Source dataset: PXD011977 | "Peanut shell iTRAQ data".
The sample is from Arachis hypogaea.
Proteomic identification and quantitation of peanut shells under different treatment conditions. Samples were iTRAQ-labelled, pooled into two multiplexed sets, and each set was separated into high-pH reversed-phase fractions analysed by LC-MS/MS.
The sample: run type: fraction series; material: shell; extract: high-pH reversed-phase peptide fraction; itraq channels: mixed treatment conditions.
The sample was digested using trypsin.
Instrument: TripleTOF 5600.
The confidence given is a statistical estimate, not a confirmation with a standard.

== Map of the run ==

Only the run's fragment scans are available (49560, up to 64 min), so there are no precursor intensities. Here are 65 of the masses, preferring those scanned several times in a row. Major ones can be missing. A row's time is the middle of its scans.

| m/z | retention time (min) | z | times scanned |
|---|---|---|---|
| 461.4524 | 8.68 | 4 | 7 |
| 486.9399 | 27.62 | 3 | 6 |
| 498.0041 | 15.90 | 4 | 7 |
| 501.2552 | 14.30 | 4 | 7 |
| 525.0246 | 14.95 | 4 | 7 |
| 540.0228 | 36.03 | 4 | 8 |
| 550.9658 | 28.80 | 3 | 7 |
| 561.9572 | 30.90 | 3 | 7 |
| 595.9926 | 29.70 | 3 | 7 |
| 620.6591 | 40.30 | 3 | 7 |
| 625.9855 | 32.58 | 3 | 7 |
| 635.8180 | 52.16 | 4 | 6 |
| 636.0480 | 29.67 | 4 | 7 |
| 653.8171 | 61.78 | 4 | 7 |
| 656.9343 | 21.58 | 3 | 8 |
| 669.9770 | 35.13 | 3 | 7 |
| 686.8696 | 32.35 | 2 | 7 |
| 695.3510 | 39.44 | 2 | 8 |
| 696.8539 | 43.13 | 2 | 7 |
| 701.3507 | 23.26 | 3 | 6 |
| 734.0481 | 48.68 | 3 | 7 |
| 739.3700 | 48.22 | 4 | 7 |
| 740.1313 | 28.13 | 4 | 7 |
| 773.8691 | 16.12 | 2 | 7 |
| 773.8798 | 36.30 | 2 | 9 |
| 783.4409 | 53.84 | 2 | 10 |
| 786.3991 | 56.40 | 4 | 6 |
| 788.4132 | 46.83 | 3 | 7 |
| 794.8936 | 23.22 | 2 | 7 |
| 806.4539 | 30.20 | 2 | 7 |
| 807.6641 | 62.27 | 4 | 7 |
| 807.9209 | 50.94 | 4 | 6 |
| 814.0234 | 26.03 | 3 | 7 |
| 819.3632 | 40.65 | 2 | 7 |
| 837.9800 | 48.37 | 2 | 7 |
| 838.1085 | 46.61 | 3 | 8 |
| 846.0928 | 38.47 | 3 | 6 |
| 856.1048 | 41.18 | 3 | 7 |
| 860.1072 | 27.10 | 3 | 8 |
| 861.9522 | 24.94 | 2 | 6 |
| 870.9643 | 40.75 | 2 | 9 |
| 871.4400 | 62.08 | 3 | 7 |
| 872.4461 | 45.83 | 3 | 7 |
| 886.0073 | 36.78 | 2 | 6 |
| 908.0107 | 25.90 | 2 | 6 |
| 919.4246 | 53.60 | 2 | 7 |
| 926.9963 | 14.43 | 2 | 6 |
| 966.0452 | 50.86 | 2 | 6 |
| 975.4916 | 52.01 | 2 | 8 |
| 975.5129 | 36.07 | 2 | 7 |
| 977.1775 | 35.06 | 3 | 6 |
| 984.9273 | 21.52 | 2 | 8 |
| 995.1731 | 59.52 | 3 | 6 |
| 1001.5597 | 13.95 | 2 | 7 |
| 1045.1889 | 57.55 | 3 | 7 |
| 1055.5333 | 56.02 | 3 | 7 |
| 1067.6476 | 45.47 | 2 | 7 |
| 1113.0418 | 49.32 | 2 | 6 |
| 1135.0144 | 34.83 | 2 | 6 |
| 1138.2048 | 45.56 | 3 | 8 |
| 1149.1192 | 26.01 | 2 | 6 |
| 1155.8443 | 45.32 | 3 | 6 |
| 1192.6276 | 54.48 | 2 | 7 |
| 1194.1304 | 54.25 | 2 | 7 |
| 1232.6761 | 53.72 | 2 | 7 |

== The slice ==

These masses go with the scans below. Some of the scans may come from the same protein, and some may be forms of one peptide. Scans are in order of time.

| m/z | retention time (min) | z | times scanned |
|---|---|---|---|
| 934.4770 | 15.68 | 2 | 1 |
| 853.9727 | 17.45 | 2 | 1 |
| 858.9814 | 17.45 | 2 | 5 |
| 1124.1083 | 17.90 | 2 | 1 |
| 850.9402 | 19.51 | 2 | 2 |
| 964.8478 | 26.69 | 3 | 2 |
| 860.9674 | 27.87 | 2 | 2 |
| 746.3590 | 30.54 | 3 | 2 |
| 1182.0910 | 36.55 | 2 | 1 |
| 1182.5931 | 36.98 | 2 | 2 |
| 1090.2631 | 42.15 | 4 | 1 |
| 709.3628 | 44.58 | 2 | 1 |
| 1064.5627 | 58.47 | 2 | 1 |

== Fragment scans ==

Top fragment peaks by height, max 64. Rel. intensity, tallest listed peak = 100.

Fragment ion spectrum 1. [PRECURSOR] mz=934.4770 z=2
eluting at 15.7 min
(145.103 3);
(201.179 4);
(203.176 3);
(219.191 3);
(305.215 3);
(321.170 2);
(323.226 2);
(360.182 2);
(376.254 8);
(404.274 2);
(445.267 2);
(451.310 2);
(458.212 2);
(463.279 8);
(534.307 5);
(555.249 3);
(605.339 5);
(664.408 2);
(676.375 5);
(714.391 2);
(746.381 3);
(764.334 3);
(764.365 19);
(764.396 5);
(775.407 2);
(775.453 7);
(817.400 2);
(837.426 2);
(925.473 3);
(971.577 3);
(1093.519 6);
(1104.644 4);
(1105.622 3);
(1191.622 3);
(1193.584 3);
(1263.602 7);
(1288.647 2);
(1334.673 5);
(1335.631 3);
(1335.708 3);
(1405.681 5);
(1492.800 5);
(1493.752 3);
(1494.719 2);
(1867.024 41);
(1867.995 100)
Top candidate: [+304.2054]-ASAAAVTLDSPGANYR (near certain, 99%)
Protein: RCK N-terminal domain-containing protein (Ahy_A08g037452, A0A445BQU0)
Peaks accounted for:
764.365 → y7
1093.519 → y10
1263.602 → y12
1334.673 → y13
1405.681 → y14
376.254 → b1
463.279 → b2
534.307 → b3
605.339 → b4
676.375 → b5
775.453 → b6
1104.644 → b9
1191.622 → b10
1288.647 → b11
746.381 → y7-H2O
445.267 → b2-H2O
971.577 → b8-H2O
925.473 → p-H2O^2
305.215 → whole tag

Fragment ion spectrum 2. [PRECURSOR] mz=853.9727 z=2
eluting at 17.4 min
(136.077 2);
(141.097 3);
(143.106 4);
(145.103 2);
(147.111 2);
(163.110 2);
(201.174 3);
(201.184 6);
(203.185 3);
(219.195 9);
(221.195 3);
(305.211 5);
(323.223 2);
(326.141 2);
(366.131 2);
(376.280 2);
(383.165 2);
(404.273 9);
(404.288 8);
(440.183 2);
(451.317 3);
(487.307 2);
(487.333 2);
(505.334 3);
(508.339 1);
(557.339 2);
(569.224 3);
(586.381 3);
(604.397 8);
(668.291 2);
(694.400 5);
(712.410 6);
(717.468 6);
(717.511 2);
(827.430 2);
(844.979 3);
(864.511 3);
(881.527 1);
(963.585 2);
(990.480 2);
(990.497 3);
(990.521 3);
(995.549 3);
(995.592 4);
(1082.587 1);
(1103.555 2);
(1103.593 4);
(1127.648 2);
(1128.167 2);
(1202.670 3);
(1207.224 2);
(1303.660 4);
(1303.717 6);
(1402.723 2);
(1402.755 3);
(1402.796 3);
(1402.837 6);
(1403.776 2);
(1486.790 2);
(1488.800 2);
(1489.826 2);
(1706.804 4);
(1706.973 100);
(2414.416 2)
Top candidate: [+304.2054]-VTVIYDSSSK[+304.2054] (near certain, 99%)
Protein: a variant or close relative of Legume lectin domain-containing protein (Ahy_A09g041435, A0A445BCS5)
Peaks accounted for:
451.317 → y1
712.410 → y4
827.430 → y5
990.497 → y6
1103.593 → y7
1202.670 → y8
1303.717 → y9
404.288 → b1
505.334 → b2
604.397 → b3
717.468 → b4
995.592 → b6
1082.587 → b7
694.400 → y4-H2O
487.307 → b2-H2O
586.381 → b3-H2O
376.280 → a1
844.979 → p-H2O^2
1706.973 → p
366.131 → YDS internal
136.077 → imm(Y)
305.211 → whole tag

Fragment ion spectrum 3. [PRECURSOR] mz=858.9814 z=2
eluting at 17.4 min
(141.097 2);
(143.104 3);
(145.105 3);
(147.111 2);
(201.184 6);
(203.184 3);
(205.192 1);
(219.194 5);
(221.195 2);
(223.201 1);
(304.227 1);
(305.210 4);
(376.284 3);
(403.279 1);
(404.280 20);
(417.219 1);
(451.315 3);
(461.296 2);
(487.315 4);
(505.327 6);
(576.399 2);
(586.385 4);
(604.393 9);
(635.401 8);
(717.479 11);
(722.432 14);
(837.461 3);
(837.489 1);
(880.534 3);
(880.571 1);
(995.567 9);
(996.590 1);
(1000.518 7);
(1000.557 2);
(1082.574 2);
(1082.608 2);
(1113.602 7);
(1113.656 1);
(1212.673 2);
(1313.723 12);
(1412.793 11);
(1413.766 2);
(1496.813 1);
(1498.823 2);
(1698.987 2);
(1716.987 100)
Top candidate: [+304.2054]-VTVIYDSPSK[+304.2054] (near certain, 99%)
Protein: Legume lectin domain-containing protein (Ahy_A09g041435, A0A445BCS5)
Peaks accounted for:
451.315 → y1
635.401 → y3
722.432 → y4
837.461 → y5
1000.518 → y6
1113.602 → y7
1212.673 → y8
1313.723 → y9
404.280 → b1
505.327 → b2
604.393 → b3
717.479 → b4
880.534 → b5
995.567 → b6
1082.608 → b7
487.315 → b2-H2O
586.385 → b3-H2O
376.284 → a1
576.399 → a3
1716.987 → p
305.210 → whole tag

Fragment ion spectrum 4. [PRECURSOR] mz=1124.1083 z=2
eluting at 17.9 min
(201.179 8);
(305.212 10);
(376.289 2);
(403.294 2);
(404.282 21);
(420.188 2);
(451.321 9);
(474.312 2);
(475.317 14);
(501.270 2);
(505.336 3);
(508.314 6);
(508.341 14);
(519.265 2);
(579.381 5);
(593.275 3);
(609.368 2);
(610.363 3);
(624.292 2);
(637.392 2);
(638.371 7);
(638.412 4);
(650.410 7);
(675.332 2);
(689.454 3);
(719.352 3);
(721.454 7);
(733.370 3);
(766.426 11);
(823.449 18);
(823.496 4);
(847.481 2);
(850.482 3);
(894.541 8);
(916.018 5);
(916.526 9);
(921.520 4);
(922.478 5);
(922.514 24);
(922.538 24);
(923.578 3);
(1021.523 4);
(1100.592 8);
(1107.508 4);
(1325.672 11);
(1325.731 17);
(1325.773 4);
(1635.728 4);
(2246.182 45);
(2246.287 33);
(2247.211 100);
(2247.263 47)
Top candidate: [+304.2054]-VAYQGVPGAYSEAAAGK[+304.2054] (near certain, 99%)
Protein: Arogenate dehydratase (Ahy_B08g093950, A0A444Y7L1)
Peaks accounted for:
451.321 → y1
508.341 → y2
579.381 → y3
650.410 → y4
721.454 → y5
850.482 → y6
1100.592 → y8
1325.672 → y11
922.478 → y16^2
404.282 → b1
475.317 → b2
638.371 → b3
766.426 → b4
823.449 → b5
922.538 → b6
376.289 → a1
610.363 → a3
894.541 → a6
2247.211 → p
420.188 → AYQG internal
305.212 → whole tag

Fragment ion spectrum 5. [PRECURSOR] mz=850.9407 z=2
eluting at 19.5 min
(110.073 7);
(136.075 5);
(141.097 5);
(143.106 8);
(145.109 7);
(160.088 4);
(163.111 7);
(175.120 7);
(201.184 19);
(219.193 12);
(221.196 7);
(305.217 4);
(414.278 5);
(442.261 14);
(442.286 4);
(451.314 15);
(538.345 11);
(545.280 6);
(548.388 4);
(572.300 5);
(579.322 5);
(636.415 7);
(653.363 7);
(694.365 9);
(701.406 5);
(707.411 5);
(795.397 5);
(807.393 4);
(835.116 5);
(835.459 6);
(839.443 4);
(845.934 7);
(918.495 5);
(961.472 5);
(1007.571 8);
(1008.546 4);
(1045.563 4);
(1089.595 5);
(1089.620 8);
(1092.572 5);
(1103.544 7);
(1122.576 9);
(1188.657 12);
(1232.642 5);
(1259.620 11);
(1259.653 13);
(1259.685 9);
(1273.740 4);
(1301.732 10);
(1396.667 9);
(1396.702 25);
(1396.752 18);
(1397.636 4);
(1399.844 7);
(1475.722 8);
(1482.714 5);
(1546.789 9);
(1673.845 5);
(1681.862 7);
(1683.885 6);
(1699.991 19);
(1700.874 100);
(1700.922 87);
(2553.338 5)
Top candidate: [+304.2054]-HHDLVYTLGWR (very likely, 90%)
Protein: Bacterial surface antigen (D15) domain-containing protein (Ahy_B10g102509, A0A444X284)
Peaks accounted for:
175.120 → y1
795.397 → y6
1007.571 → y8
1122.576 → y9
1259.653 → y10
442.261 → b1
579.322 → b2
694.365 → b3
414.278 → a1
1700.922 → p
110.073 → imm(H)
136.075 → imm(Y)

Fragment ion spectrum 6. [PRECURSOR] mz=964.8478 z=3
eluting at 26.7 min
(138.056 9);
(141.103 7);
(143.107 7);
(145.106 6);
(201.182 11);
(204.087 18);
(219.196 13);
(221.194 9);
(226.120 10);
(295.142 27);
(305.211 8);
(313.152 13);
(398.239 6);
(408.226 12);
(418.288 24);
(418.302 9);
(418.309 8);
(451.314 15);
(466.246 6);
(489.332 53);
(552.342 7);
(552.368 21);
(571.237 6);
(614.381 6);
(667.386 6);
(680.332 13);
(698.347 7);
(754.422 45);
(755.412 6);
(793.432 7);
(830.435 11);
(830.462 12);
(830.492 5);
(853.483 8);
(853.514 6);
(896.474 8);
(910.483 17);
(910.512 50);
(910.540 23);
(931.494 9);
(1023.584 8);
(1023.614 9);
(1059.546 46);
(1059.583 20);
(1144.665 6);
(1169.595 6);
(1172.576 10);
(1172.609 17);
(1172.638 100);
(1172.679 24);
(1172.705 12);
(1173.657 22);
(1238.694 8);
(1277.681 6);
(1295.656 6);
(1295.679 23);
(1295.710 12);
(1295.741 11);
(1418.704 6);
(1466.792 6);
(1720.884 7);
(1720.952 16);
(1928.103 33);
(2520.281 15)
Top candidate: [+304.2054]-IAPEDTQIPAGSIGGGTLGVSDTK[+304.2054] (near certain, 99%)
Protein: Legume lectin domain-containing protein (Ahy_A09g041435, A0A445BCS5)
Peaks accounted for:
451.314 → y1
552.368 → y2
667.386 → y3
754.422 → y4
853.483 → y5
910.512 → y6
1023.614 → y7
1238.694 → y10
1295.710 → y11
1720.952 → y16
418.302 → b1
489.332 → b2
830.462 → b5
931.494 → b6
1059.546 → b7
1172.638 → b8
1277.681 → y11-H2O
1023.584 → y19-NH3^2
1466.792 → b12-H2O
226.120 → PAG internal
313.152 → PAGS internal
571.237 → PEDTQ internal
305.211 → whole tag
755.412 → y4 iso1
1173.657 → b8 iso1

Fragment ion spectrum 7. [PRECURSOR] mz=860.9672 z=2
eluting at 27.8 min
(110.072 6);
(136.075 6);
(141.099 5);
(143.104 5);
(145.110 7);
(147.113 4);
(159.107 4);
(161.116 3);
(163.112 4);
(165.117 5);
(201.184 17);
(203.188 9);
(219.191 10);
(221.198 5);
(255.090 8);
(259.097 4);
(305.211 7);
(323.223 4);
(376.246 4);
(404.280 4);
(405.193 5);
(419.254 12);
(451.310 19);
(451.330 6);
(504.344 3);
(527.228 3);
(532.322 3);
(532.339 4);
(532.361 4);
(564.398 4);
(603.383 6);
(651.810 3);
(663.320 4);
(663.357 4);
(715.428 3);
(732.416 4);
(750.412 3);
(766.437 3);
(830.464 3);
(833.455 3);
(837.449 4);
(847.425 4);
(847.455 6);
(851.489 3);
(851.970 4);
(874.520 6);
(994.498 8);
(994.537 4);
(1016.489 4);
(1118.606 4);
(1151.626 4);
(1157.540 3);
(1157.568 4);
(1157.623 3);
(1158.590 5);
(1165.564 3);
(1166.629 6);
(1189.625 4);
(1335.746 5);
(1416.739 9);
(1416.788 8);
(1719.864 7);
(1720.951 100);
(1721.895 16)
Top candidate: [+304.2054]-NLAEDFYIK[+304.2054] (near certain, 99%)
Protein: alpha-L-fucosidase (Ahy_B09g100180, A0A444XW40)
Peaks accounted for:
451.310 → y1
564.398 → y2
874.520 → y4
1118.606 → y6
1189.625 → y7
419.254 → b1
532.339 → b2
603.383 → b3
732.416 → b4
847.455 → b5
994.498 → b6
1157.568 → b7
504.344 → a2
851.970 → p-H2O^2
1720.951 → p
136.075 → imm(Y)
305.211 → whole tag
1158.590 → b7 iso1

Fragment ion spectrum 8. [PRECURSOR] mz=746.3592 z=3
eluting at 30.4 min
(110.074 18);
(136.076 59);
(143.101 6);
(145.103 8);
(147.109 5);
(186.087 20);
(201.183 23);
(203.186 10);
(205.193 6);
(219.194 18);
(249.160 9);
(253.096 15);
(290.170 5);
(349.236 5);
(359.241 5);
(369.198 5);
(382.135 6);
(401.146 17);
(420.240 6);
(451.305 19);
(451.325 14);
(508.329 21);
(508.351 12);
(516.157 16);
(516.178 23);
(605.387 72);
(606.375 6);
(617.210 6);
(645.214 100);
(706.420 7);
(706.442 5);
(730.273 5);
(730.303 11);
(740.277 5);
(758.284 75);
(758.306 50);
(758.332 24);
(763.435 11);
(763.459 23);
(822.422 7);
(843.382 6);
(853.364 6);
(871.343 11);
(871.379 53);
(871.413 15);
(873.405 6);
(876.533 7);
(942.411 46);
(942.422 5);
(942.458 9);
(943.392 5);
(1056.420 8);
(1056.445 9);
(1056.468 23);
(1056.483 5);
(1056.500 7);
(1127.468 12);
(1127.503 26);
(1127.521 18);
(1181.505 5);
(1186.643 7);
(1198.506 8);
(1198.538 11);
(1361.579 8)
Top candidate: [+304.2054]-DLQFSGSNFDGVEQYAR (toss-up, 60%); other (toss-up, 40%)
Protein: Inositol polyphosphate-related phosphatase domain-containing protein (Ahy_B05g073776, A0A444YWZ2), if the peptide is right
Peaks accounted for:
822.422 → y7
1198.538 → y10
420.240 → b1
1181.505 → y10-NH3
136.076 → imm(Y)

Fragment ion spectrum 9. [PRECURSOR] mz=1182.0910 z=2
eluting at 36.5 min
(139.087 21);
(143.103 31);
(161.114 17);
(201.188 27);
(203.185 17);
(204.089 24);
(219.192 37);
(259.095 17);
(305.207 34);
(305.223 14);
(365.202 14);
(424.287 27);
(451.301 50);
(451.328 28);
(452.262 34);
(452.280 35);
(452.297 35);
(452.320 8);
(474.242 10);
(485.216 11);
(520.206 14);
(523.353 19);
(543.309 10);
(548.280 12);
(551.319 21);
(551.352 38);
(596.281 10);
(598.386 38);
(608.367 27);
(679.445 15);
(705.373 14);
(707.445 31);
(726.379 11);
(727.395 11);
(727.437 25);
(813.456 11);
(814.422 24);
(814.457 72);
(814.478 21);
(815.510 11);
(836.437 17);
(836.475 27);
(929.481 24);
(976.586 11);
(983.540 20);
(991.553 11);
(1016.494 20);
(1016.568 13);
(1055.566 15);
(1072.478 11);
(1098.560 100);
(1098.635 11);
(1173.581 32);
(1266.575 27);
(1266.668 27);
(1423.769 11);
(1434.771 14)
Top candidate: [+304.2054]-FVGVEFDSYSNSEFK[+304.2054] (near certain, 99%)
Protein: Legume lectin domain-containing protein (Ahy_A09g041435, A0A445BCS5)
Peaks accounted for:
451.328 → y1
598.386 → y2
727.437 → y3
814.457 → y4
452.280 → b1
551.352 → b2
608.367 → b3
707.445 → b4
836.475 → b5
983.540 → b6
1098.560 → b7
424.287 → a1
523.353 → a2
679.445 → a4
1173.581 → p-NH3^2
305.207 → whole tag

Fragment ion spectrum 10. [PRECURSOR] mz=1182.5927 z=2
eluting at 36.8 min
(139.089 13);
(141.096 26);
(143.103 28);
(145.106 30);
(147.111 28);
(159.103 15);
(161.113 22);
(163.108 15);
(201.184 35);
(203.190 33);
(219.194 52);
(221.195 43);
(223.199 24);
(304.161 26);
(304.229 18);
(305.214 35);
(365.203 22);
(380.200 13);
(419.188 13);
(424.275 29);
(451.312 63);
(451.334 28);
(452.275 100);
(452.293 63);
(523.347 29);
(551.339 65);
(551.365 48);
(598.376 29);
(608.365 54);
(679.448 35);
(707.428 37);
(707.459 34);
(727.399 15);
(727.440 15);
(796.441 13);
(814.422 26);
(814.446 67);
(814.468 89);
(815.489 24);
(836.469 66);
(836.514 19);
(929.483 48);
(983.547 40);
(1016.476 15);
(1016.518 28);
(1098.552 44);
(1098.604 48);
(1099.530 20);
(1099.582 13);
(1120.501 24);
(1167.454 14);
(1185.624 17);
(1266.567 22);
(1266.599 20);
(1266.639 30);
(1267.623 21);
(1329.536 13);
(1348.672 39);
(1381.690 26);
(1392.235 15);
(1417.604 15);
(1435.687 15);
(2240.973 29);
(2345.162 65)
Relative to scan 9, the neutral mass is about 1.00 Da heavier. Shared peaks include scan 9's b3, b4, b5, b6, b7, y2, y3 and y4.
Top candidate: [+304.2054]-FVGVEFDSYSN[+0.9840]SEFK[+304.2054] (near certain, 98%)
Protein: Legume lectin domain-containing protein (Ahy_A09g041435, A0A445BCS5)
Peaks accounted for:
451.312 → y1
598.376 → y2
727.440 → y3
814.468 → y4
929.483 → y5
1016.518 → y6
1266.599 → y8
1381.690 → y9
452.275 → b1
551.339 → b2
608.365 → b3
707.428 → b4
836.469 → b5
983.547 → b6
1098.552 → b7
1185.624 → b8
1348.672 → b9
1435.687 → b10
796.441 → y4-H2O
424.275 → a1
523.347 → a2
305.214 → whole tag
1267.623 → y8 iso1

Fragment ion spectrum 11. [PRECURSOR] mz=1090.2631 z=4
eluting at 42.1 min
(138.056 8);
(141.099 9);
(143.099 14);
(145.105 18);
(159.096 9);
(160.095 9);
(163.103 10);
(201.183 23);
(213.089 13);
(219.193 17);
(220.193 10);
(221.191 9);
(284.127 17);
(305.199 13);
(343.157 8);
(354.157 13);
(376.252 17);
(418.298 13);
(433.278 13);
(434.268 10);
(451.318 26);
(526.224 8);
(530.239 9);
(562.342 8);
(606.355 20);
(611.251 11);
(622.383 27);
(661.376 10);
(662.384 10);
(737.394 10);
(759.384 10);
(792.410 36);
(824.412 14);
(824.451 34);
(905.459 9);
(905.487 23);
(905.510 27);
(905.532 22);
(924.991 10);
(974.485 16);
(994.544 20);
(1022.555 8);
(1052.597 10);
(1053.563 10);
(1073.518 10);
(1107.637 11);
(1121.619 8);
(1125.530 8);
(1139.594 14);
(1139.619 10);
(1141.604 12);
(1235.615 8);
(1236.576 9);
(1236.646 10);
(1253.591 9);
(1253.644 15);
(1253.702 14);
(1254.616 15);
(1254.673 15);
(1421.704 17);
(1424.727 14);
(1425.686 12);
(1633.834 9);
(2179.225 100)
Top candidate: [+304.2054]-ATEWIFSNPDASVSSM[+15.9949]DASASNTTSASNDVGLSDGGGK[+304.2054] (very likely, 90%)
Protein: Ubiquitin carboxyl-terminal hydrolase (Ahy_B08g092859, A0A444Y4Z0)
Peaks accounted for:
451.318 → y1
622.383 → y4
737.394 → y5
824.451 → y6
994.544 → y8
376.252 → b1
606.355 → b3
792.410 → b4
905.510 → b5
1052.597 → b6
1139.594 → b7
1253.644 → b8
1121.619 → b7-H2O
1235.615 → b8-H2O
1236.646 → b8-NH3
284.127 → PDA internal

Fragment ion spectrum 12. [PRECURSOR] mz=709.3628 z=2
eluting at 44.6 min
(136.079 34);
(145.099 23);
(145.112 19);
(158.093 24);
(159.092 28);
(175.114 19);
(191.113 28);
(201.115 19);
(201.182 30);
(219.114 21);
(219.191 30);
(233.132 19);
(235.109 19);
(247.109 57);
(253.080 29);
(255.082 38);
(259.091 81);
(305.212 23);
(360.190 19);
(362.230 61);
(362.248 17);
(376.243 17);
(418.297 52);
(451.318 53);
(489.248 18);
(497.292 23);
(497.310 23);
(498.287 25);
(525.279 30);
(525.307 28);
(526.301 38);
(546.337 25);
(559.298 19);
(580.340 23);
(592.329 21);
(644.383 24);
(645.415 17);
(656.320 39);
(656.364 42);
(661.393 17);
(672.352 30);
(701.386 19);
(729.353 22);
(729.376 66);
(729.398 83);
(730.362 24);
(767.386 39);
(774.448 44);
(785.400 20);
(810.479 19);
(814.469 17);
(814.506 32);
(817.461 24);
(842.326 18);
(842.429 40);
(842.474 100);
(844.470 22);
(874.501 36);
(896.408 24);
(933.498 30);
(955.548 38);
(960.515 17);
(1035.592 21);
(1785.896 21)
Top candidate: not identified

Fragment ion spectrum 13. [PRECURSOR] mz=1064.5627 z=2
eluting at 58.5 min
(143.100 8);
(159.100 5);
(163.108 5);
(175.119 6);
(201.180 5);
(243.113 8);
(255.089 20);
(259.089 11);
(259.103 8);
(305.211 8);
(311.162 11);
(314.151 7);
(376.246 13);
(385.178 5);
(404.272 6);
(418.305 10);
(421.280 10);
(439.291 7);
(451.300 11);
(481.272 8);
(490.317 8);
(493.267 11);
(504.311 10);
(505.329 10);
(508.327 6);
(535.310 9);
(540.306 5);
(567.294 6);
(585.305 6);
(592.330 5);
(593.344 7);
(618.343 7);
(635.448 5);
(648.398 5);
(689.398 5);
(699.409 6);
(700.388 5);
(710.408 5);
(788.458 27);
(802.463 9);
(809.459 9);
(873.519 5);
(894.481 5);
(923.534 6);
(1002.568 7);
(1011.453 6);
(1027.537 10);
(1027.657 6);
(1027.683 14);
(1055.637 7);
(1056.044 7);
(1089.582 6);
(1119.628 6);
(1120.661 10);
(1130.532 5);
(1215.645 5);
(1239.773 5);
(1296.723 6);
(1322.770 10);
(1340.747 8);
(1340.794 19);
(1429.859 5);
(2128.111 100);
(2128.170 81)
Top candidate: [+304.2054]-AQNALAEVQEFTSFLR (very likely, 90%)
Protein: Arogenate dehydratase (Ahy_B08g093950, A0A444Y7L1)
Peaks accounted for:
175.119 → y1
1027.537 → y8
376.246 → b1
504.311 → b2
618.343 → b3
689.398 → b4
802.463 → b5
873.519 → b6
1002.568 → b7
1340.747 → b10-H2O
1056.044 → p-NH3^2
2128.170 → p
305.211 → whole tag

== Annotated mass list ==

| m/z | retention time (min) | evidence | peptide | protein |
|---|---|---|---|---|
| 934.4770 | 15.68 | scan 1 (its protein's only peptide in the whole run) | [+304.2054]-ASAAAVTLDSPGANYR | RCK N-terminal domain-containing protein (A0A445BQU0) (rests on one peptide) |
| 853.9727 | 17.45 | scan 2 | [+304.2054]-VTVIYDSSSK[+304.2054] | a variant or close relative of Legume lectin domain-containing protein (A0A445BCS5) |
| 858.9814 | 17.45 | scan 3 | [+304.2054]-VTVIYDSPSK[+304.2054] | Legume lectin domain-containing protein (A0A445BCS5) |
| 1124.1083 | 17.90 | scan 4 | [+304.2054]-VAYQGVPGAYSEAAAGK[+304.2054] | Arogenate dehydratase (A0A444Y7L1) |
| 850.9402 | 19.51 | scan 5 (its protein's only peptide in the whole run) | [+304.2054]-HHDLVYTLGWR | Bacterial surface antigen (D15) domain-containing protein (A0A444X284) (rests on one peptide) |
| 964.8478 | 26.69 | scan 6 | [+304.2054]-IAPEDTQIPAGSIGGGTLGVSDTK[+304.2054] | Legume lectin domain-containing protein (A0A445BCS5) |
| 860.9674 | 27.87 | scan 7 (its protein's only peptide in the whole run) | [+304.2054]-NLAEDFYIK[+304.2054] | alpha-L-fucosidase (A0A444XW40) (rests on one peptide) |
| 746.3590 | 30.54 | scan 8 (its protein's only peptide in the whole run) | [+304.2054]-DLQFSGSNFDGVEQYAR (uncertain) | Inositol polyphosphate-related phosphatase domain-containing protein (A0A444YWZ2), if the peptide is right (rests on one peptide) |
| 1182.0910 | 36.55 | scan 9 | [+304.2054]-FVGVEFDSYSNSEFK[+304.2054] | Legume lectin domain-containing protein (A0A445BCS5) |
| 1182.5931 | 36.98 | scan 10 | [+304.2054]-FVGVEFDSYSN[+0.9840]SEFK[+304.2054] | Legume lectin domain-containing protein (A0A445BCS5) |
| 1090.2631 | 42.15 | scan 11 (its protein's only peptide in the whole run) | [+304.2054]-ATEWIFSNPDASVSSM[+15.9949]DASASNTTSASNDVGLSDGGGK[+304.2054] | Ubiquitin carboxyl-terminal hydrolase (A0A444Y4Z0) (rests on one peptide) |
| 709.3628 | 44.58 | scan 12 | unknown | - |
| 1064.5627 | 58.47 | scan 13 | [+304.2054]-AQNALAEVQEFTSFLR | Arogenate dehydratase (A0A444Y7L1) |

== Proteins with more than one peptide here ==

- Scans 2, 3, 6, 9 and 10: 4 peptides of Legume lectin domain-containing protein (Ahy_A09g041435, A0A445BCS5) or of its close relatives.
- Scans 4 and 13: 2 peptides of Arogenate dehydratase (Ahy_B08g093950, A0A444Y7L1). These scans cover residues 136-152 and 396-411 of its 430 residues.